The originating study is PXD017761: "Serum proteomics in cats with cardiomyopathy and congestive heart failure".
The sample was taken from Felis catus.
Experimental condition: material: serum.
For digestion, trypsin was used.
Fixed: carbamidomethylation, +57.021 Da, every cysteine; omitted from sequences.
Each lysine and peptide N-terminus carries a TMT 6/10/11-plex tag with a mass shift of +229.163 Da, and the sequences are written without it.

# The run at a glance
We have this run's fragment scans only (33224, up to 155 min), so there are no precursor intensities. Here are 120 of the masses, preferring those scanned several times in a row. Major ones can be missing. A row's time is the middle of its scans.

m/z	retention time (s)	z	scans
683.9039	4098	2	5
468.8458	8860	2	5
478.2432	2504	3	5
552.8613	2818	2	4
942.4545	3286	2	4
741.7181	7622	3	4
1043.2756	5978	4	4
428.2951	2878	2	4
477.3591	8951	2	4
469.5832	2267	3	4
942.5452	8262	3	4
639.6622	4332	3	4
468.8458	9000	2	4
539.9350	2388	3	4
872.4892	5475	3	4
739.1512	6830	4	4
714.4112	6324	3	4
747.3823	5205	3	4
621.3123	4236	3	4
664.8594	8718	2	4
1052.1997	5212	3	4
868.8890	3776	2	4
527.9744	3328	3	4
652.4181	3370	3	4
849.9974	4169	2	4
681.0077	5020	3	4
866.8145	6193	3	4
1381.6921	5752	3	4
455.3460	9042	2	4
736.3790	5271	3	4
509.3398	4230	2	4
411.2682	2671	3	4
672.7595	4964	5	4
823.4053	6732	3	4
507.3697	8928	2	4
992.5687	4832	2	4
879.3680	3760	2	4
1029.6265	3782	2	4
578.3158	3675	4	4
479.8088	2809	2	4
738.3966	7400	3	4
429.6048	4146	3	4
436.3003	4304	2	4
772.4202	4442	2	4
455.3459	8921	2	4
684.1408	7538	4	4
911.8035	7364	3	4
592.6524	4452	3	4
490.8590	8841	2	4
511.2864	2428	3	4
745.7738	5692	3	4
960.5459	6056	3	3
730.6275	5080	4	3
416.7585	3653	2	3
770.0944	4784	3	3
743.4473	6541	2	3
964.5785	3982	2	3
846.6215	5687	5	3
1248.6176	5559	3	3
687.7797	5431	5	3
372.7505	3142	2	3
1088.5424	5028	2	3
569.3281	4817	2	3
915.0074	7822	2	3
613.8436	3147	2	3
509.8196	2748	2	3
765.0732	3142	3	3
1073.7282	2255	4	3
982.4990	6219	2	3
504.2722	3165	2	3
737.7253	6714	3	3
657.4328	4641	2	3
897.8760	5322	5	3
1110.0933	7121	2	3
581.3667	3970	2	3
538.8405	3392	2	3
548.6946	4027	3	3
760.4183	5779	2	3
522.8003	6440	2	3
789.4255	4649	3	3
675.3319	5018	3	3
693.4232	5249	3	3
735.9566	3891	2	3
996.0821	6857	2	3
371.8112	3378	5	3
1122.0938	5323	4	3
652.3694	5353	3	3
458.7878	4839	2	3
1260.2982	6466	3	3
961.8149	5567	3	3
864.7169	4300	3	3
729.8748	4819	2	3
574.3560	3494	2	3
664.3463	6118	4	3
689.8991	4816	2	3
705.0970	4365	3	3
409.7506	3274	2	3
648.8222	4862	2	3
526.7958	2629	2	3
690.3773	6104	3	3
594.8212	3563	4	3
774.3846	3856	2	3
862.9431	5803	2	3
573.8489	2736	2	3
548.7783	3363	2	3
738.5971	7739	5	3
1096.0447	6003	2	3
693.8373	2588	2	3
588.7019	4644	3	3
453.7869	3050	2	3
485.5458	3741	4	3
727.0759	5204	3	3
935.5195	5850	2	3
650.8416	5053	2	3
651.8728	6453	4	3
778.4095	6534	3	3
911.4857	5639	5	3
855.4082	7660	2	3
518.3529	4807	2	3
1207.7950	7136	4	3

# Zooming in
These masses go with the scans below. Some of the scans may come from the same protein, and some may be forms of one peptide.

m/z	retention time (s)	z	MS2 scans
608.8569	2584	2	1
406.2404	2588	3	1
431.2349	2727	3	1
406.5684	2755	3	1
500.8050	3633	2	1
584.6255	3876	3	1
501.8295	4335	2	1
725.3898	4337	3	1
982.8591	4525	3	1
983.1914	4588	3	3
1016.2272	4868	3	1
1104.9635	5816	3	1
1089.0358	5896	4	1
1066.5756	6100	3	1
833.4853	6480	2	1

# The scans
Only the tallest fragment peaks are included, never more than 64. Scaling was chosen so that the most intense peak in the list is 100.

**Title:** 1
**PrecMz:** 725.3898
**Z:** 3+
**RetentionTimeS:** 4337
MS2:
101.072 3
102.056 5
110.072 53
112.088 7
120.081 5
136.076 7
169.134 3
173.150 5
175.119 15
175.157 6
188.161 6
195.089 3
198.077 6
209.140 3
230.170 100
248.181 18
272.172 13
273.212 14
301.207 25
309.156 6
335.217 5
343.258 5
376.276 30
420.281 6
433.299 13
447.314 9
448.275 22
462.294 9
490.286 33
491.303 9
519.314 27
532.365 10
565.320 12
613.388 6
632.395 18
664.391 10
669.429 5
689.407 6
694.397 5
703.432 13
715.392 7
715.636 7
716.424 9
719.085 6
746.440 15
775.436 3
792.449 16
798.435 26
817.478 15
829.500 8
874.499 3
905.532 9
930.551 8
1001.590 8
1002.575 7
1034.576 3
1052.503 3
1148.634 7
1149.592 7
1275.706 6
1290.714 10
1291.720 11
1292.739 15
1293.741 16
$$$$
Assigned peaks: [(175.12, "y1+"), (272.17, "y2+"), (565.32, "y5+"), (664.39, "y6+"), (792.45, "y7+"), (905.53, "y8+"), (1034.58, "y9+"), (490.29, "b2+"), (798.44, "b5+"), (462.29, "a2+"), (309.16, "internal PPN"), (101.07, "immonium Q"), (102.06, "immonium E"), (110.07, "immonium H"), (112.09, "immonium R-NH3"), (136.08, "immonium Y"), (230.17, "intact tag")]
Putative peptide: PYPPNVNEEIQVGHVPR, probability 99%
Protein: Fibronectin (FN1, A0ABI7ZSN8)

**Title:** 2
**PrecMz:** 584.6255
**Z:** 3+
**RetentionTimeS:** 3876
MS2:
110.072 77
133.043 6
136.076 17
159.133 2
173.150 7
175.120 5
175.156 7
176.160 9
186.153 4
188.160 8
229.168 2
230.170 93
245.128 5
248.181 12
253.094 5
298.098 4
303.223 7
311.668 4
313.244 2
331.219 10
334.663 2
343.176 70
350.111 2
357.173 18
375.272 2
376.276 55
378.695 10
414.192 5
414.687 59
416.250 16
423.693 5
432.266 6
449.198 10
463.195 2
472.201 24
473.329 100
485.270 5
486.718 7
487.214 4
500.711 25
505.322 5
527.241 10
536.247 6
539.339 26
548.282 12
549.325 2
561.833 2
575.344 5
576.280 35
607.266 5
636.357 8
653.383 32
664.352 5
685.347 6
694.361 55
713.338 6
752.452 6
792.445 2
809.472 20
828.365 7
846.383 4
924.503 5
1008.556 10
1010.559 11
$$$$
Assigned peaks: [(376.28, "y1+"), (539.34, "y2+"), (653.38, "y3+"), (752.45, "y4+"), (809.47, "y5+"), (924.50, "y6+"), (416.25, "b1+"), (576.28, "b2+"), (713.34, "b3+"), (357.17, "b3++"), (828.37, "b4+"), (414.69, "b4++"), (472.20, "b5++"), (500.71, "b6++"), (607.27, "b8++"), (636.36, "y3-NH3+"), (792.45, "y5-NH3+"), (463.20, "b5-H2O++"), (548.28, "a2+"), (685.35, "a3+"), (253.09, "internal HD"), (298.10, "internal CH"), (110.07, "immonium H"), (133.04, "immonium C(cam)"), (136.08, "immonium Y"), (230.17, "intact tag")]
Putative peptide: WCHDN(deam)GVNYK, probability 99%
Protein: Fibronectin (FN1, A0ABI7ZSN8)

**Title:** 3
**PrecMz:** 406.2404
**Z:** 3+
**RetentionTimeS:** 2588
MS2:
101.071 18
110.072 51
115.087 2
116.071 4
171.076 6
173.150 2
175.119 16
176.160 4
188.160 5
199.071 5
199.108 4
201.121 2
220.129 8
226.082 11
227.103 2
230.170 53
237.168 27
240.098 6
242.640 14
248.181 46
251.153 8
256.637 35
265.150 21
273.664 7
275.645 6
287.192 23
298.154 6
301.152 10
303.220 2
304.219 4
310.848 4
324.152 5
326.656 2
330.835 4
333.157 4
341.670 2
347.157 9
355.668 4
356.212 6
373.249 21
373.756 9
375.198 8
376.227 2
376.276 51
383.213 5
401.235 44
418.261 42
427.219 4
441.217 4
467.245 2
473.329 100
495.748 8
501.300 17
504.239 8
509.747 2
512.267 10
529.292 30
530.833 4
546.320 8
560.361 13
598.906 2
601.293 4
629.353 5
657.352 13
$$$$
Assigned peaks: [(376.28, "y1+"), (473.33, "y2+"), (237.17, "y2++"), (560.36, "y3+"), (310.85, "y6+++"), (287.19, "b1+"), (401.24, "b2+"), (529.29, "b3+"), (657.35, "b4+"), (512.27, "b3-NH3+"), (501.30, "a3+"), (629.35, "a4+"), (101.07, "immonium Q"), (230.17, "intact tag")]
Putative peptide: GNQQSPK, probability 99%
Protein: Fibronectin (FN1, A0ABI7ZSN8)

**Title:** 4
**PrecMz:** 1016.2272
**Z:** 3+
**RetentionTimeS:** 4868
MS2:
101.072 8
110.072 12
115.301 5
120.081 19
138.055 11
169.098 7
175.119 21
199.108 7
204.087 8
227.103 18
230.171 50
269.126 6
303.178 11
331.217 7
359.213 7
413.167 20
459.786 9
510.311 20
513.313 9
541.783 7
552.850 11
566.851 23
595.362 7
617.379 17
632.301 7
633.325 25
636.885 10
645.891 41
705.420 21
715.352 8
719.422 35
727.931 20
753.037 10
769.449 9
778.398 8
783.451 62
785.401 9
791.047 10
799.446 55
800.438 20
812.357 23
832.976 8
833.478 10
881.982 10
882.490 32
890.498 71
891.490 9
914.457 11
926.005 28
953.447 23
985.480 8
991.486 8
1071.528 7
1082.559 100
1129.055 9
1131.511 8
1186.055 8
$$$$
Assigned peaks: [(175.12, "y1+"), (303.18, "y2+"), (513.31, "y4+"), (799.45, "y7+"), (914.46, "y8+"), (1082.56, "y10+"), (541.78, "y10++"), (331.22, "b1+"), (459.79, "b4++"), (510.31, "b5++"), (566.85, "b6++"), (617.38, "b7++"), (645.89, "b8++"), (719.42, "b9++"), (783.45, "b10++"), (832.98, "b11++"), (890.50, "b12++"), (926.01, "b13++"), (636.89, "b8-H2O++"), (881.98, "b12-NH3++"), (169.10, "internal PA"), (199.11, "internal TP"), (101.07, "immonium Q"), (120.08, "immonium F"), (230.17, "intact tag"), (833.48, "b11++ isotope"), (882.49, "b12-NH3++ isotope")]
Putative peptide: TKTETITGFQVDAIPAN(deam)GQTPIQR picked at isotope +1, probability 90%
Protein: Fibronectin (FN1, A0ABI7ZSN8)

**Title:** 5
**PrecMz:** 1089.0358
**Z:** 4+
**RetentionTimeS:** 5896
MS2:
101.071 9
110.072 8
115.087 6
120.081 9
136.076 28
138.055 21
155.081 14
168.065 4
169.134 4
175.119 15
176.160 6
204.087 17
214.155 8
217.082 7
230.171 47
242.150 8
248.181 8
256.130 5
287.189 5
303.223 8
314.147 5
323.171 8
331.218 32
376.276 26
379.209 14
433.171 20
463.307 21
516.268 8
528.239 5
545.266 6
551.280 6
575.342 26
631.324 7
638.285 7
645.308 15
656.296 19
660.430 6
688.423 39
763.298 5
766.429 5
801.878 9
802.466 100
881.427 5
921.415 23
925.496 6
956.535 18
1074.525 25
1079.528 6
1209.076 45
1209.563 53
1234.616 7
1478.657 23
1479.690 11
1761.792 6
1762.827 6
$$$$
Assigned peaks: [(175.12, "y1+"), (379.21, "y3+"), (516.27, "y4+"), (645.31, "y5+"), (921.42, "y7+"), (1478.66, "y12+"), (881.43, "y15++"), (1479.69, "y27++"), (331.22, "b1+"), (575.34, "b3+"), (688.42, "b4+"), (802.47, "b5+"), (956.54, "b7+"), (1234.62, "b9+"), (303.22, "a1+"), (660.43, "a4+"), (155.08, "internal PG"), (214.16, "internal IQ-CO"), (217.08, "internal DT"), (242.15, "internal IQ"), (314.15, "internal GQQ"), (433.17, "internal PGYD"), (101.07, "immonium Q"), (110.07, "immonium H"), (120.08, "immonium F"), (136.08, "immonium Y"), (230.17, "intact tag")]
Putative peptide: TPFINPGYDTGNGIQLP(ox)GTSGQQPSVGQQMIFEEHGFR picked at isotope +3, probability 55% or TPFINPGYDTGNGIQLPGTSGQQPSVGQQM(ox)IFEEHGFR picked at isotope +3, probability 10% or TPFINP(ox)GYDTGNGIQLPGTSGQQPSVGQQMIFEEHGFR picked at isotope +3, probability 10% or TPFINPGYDTGN(deam)GIQLPGTSGQQPSVGQQM(ox)IFEEHGFR picked at isotope +2, probability 5%
Protein: Fibronectin (FN1, A0ABI7ZSN8)

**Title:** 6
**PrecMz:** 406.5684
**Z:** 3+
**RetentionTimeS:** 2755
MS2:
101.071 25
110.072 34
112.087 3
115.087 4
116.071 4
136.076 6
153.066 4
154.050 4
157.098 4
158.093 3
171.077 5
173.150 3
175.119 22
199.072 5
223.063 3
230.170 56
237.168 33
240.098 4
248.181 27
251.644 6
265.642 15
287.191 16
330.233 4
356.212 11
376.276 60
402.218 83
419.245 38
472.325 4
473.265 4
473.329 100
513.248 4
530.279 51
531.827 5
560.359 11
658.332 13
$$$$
Against scan 3, the neutral mass is about 0.98 Da heavier. Shared peaks include that scan's b1+, y1+, y2+, y2++ and y3+. Shifted by that mass: that scan's b2+ to 402.22, b3+ to 530.28, b4+ to 658.33.
Assigned peaks: [(376.28, "y1+"), (473.33, "y2+"), (237.17, "y2++"), (560.36, "y3+"), (287.19, "b1+"), (402.22, "b2+"), (530.28, "b3+"), (658.33, "b4+"), (513.25, "b3-NH3+"), (101.07, "immonium Q"), (230.17, "intact tag")]
Putative peptide: GN(deam)QQSPK, probability 99%
Protein: Fibronectin (FN1, A0ABI7ZSN8)

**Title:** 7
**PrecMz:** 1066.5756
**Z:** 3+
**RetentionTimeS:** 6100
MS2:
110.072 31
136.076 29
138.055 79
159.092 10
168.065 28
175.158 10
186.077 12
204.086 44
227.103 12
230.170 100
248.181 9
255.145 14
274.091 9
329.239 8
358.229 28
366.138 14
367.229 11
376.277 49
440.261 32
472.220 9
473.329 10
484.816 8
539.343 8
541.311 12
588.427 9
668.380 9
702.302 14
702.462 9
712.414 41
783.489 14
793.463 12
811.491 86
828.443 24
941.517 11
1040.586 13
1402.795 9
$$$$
Assigned peaks: [(440.26, "y4+"), (541.31, "y5+"), (828.44, "y7+"), (941.52, "y8+"), (1040.59, "y9+"), (358.23, "b1+"), (712.41, "b5+"), (811.49, "b6+"), (255.15, "y2-NH3+"), (793.46, "b6-H2O+"), (783.49, "a6+"), (472.22, "internal PPYN"), (136.08, "immonium Y"), (159.09, "immonium W"), (230.17, "intact tag")]
Putative peptide: QPLGSVPPYNTEVTETTIVITWTPAPR picked at isotope +1, probability 85% or QPLGSVPPYN(deam)TEVTETTIVITWTPAPR, probability 5%
Either deamidation, or the instrument picked a heavier isotope.
Protein: Fibronectin (FN1, A0ABI7ZSN8)

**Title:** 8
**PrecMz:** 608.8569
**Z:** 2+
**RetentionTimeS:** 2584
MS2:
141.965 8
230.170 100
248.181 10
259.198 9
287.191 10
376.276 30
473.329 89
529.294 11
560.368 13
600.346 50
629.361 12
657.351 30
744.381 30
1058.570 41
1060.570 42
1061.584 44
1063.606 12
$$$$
The same neutral mass as scan 3, in a different charge state and at about the same time. The peaks in common include scan 3's b1+, b3+, b4+, y1+, y2+ and y3+.
Assigned peaks: [(376.28, "y1+"), (473.33, "y2+"), (560.37, "y3+"), (287.19, "b1+"), (529.29, "b3+"), (657.35, "b4+"), (744.38, "b5+"), (259.20, "a1+"), (629.36, "a4+"), (600.35, "precursor-NH3++"), (230.17, "intact tag")]
Putative peptide: GNQQSPK, probability 99%
Protein: Fibronectin (FN1, A0ABI7ZSN8)

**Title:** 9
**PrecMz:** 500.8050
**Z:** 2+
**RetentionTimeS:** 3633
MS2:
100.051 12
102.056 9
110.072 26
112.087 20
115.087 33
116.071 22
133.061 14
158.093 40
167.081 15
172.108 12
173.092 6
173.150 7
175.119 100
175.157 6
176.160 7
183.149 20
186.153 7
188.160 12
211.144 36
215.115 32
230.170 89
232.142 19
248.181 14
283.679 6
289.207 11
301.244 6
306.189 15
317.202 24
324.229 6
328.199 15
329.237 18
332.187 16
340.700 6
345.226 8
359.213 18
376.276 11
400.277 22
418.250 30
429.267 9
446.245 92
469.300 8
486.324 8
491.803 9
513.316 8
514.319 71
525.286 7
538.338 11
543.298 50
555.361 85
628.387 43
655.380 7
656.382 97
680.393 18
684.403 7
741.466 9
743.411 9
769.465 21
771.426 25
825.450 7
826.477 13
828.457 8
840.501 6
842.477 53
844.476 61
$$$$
Assigned peaks: [(175.12, "y1+"), (232.14, "y2+"), (345.23, "y3+"), (555.36, "y5+"), (684.40, "y6+"), (317.20, "b1+"), (446.25, "b2+"), (543.30, "b3+"), (656.38, "b4+"), (769.47, "b5+"), (158.09, "y1-NH3+"), (215.12, "y2-NH3+"), (328.20, "y3-NH3+"), (538.34, "y5-NH3+"), (525.29, "b3-H2O+"), (289.21, "a1+"), (418.25, "a2+"), (628.39, "a4+"), (491.80, "precursor-H2O++"), (183.15, "internal PL-CO"), (211.14, "internal PL"), (324.23, "internal PLI"), (102.06, "immonium E"), (112.09, "immonium R-NH3"), (230.17, "intact tag")]
Putative peptide: SEPLIGR, probability 99%
Protein: Fibronectin (FN1, A0ABI7ZSN8)

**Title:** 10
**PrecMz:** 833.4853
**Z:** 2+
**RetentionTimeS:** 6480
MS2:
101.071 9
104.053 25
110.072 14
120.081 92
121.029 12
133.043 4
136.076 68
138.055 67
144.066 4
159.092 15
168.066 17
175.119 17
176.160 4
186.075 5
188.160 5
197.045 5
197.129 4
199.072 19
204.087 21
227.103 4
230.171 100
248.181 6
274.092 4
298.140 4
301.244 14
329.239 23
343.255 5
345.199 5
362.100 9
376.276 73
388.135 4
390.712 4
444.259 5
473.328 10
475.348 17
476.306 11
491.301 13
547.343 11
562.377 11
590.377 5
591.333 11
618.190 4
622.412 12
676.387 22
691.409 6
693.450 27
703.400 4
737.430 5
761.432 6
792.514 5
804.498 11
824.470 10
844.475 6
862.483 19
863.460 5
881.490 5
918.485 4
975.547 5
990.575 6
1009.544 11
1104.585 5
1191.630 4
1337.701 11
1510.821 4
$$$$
Assigned peaks: [(376.28, "y1+"), (475.35, "y2+"), (562.38, "y3+"), (691.41, "y4+"), (804.50, "y5+"), (990.58, "y6+"), (329.24, "b1+"), (476.31, "b2+"), (547.34, "b3+"), (676.39, "b4+"), (862.48, "b5+"), (975.55, "b6+"), (1104.59, "b7+"), (1191.63, "b8+"), (301.24, "a1+"), (824.47, "precursor-H2O++"), (120.08, "immonium F"), (159.09, "immonium W"), (230.17, "intact tag")]
Putative peptide: VFAEWLESVK, probability 99%
Protein: Complement component C6 (C6, A0ABI7YTL9)

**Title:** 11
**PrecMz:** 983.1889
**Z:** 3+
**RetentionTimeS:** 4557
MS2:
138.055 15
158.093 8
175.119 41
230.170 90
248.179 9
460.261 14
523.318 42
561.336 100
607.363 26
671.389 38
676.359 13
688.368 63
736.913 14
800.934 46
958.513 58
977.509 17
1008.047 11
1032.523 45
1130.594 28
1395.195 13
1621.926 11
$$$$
Assigned peaks: [(175.12, "y1+"), (561.34, "y5+"), (676.36, "y6+"), (1032.52, "y9+"), (1130.59, "y18++"), (460.26, "b2+"), (688.37, "b4+"), (523.32, "b5++"), (607.36, "b7++"), (671.39, "b8++"), (736.91, "b9++"), (800.93, "b10++"), (958.51, "b13++"), (1008.05, "b14++"), (158.09, "y1-NH3+"), (977.51, "precursor-NH3+++"), (230.17, "intact tag")]
Putative peptide: TEIDKPAQMQVTDVQEN(deam)SISVR, probability 99%
Protein: Fibronectin (FN1, A0ABI7ZSN8)

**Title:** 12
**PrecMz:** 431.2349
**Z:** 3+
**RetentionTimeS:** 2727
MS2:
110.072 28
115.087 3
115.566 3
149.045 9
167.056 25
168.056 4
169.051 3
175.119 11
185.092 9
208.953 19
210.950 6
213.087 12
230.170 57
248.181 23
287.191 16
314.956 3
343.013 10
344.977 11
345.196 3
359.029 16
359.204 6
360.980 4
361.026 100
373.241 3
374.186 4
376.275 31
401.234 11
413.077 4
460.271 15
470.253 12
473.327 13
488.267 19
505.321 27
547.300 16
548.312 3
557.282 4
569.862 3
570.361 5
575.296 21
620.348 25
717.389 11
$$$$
Assigned peaks: [(376.28, "y1+"), (505.32, "y2+"), (620.35, "y3+"), (717.39, "y4+"), (359.20, "y4++"), (287.19, "b1+"), (401.23, "b2+"), (488.27, "b3+"), (575.30, "b4+"), (470.25, "b3-H2O+"), (557.28, "b4-H2O+"), (373.24, "a2+"), (460.27, "a3+"), (547.30, "a4+"), (230.17, "intact tag")]
Putative peptide: GNSSPDEK, probability 99%
Protein: Complement component C6 (C6, A0ABI7YTL9)

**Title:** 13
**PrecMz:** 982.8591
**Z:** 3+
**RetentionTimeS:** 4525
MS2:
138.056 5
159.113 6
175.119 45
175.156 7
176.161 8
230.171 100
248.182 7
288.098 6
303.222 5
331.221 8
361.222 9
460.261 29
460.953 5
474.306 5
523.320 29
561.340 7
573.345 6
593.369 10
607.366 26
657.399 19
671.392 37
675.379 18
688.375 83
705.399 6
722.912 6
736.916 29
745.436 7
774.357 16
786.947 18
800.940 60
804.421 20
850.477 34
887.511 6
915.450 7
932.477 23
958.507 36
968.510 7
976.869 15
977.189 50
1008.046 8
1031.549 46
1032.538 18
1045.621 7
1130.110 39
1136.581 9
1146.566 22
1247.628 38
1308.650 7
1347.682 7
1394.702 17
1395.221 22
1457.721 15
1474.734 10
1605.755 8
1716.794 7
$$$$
Compared with scan 11, the neutral mass is about 0.99 Da lighter. Shared peaks include that scan's b7++, b8++, b9++, b10++, b13++, b14++, y1+ and y5+. Shifted by that mass, divided by the ion's charge: that scan's y6+ to 675.38, y9+ to 1031.55, y18++ to 1130.11.
Assigned peaks: [(175.12, "y1+"), (361.22, "y3+"), (474.31, "y4+"), (561.34, "y5+"), (675.38, "y6+"), (804.42, "y7+"), (932.48, "y8+"), (1031.55, "y9+"), (1146.57, "y10+"), (1247.63, "y11+"), (1474.73, "y13+"), (1130.11, "y18++"), (331.22, "b1+"), (460.26, "b2+"), (573.35, "b3+"), (688.38, "b4+"), (1045.62, "b5+"), (523.32, "b5++"), (607.37, "b7++"), (671.39, "b8++"), (736.92, "b9++"), (800.94, "b10++"), (850.48, "b11++"), (958.51, "b13++"), (1008.05, "b14++"), (1136.58, "b16++"), (915.45, "y8-NH3+"), (1457.72, "y13-NH3+"), (1716.79, "y15-NH3+"), (303.22, "a1+"), (976.87, "precursor-H2O+++"), (977.19, "precursor-NH3+++"), (230.17, "intact tag")]
Putative peptide: TEIDKPAQMQVTDVQENSISVR, probability 99%
Protein: Fibronectin (FN1, A0ABI7ZSN8)

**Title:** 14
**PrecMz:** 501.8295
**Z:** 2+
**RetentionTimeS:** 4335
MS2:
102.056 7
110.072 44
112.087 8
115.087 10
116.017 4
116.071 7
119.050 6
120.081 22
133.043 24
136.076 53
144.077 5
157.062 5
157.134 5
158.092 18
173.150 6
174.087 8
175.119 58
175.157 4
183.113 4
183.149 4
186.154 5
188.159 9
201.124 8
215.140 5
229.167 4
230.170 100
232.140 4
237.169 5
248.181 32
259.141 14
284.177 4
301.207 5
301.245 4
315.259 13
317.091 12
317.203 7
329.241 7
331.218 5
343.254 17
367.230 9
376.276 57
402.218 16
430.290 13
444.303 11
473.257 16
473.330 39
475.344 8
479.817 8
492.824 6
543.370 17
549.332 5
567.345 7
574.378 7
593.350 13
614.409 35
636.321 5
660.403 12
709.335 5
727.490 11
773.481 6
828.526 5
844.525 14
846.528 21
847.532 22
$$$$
Assigned peaks: [(175.12, "y1+"), (660.40, "y6+"), (343.25, "b1+"), (444.30, "b2+"), (543.37, "b3+"), (614.41, "b4+"), (727.49, "b5+"), (158.09, "y1-NH3+"), (259.14, "y2-NH3+"), (315.26, "a1+"), (492.82, "precursor-H2O++"), (112.09, "immonium R-NH3"), (230.17, "intact tag")]
Putative peptide: LTVALTR, probability 98%
Protein: Fibronectin (FN1, A0ABI7ZSN8)

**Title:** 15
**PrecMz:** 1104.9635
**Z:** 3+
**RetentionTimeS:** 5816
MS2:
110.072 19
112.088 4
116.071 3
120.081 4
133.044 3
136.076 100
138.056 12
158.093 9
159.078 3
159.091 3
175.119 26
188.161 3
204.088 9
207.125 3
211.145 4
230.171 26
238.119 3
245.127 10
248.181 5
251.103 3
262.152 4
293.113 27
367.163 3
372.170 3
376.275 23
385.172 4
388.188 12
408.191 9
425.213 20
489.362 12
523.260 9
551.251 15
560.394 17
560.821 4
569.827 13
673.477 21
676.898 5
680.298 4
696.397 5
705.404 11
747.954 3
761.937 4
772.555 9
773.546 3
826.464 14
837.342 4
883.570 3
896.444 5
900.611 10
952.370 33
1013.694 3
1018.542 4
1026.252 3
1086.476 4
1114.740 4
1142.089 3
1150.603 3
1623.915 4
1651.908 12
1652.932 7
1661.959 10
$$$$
Assigned peaks: [(376.28, "y1+"), (489.36, "y2+"), (560.39, "y3+"), (673.48, "y4+"), (772.56, "y5+"), (900.61, "y6+"), (1013.69, "y7+"), (1114.74, "y8+"), (1661.96, "y13+"), (569.83, "b9++"), (676.90, "b11++"), (705.40, "b12++"), (761.94, "b13++"), (1651.91, "b14+"), (826.46, "b14++"), (1018.54, "b18++"), (1150.60, "b20++"), (883.57, "y6-NH3+"), (560.82, "b9-H2O++"), (696.40, "b12-H2O++"), (1142.09, "b20-NH3++"), (159.08, "internal TG"), (293.11, "internal EY"), (385.17, "internal EPGT"), (112.09, "immonium R-NH3"), (136.08, "immonium Y"), (230.17, "intact tag")]
Putative peptide: PRPGVTEATITGLEPGTEYTIQVIALK, probability 99%
Protein: Fibronectin (FN1, A0ABI7ZSN8)

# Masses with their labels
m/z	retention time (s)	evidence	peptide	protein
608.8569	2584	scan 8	GNQQSPK	FN1
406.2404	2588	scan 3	GNQQSPK	FN1
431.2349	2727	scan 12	GNSSPDEK	Complement component C6 (A0ABI7YTL9)
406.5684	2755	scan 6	GN(deam)QQSPK	FN1
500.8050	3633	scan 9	SEPLIGR	FN1
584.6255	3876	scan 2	WCHDN(deam)GVNYK	FN1
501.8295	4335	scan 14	LTVALTR	FN1
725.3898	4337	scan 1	PYPPNVNEEIQVGHVPR	FN1
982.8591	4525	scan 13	TEIDKPAQMQVTDVQENSISVR	FN1
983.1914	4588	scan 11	TEIDKPAQMQVTDVQEN(deam)SISVR	FN1
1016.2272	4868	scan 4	TKTETITGFQVDAIPAN(deam)GQTPIQR picked at isotope +1	FN1
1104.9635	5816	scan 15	PRPGVTEATITGLEPGTEYTIQVIALK	FN1
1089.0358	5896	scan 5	TPFINPGYDTGNGIQLP(ox)GTSGQQPSVGQQMIFEEHGFR picked at isotope +3 (modification uncertain)	FN1
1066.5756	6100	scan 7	QPLGSVPPYNTEVTETTIVITWTPAPR picked at isotope +1	FN1
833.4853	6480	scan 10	VFAEWLESVK	Complement component C6 (A0ABI7YTL9)

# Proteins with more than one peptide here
- Scans 1, 2, 3, 4, 5, 6, 7, 8, 9, 11, 13, 14 and 15: 10 peptides of Fibronectin (FN1, A0ABI7ZSN8). These scans cover residues 1029-1035, 1071-1077, 1086-1112, 1540-1561, 1836-1859, 1951-1977, 1982-1988, 2020-2057, 2074-2090 and 2249-2258 of its 2384 residues.
- Scans 10 and 12: 2 peptides of Complement component C6 (C6, A0ABI7YTL9). These scans cover residues 459-476 of its 932 residues.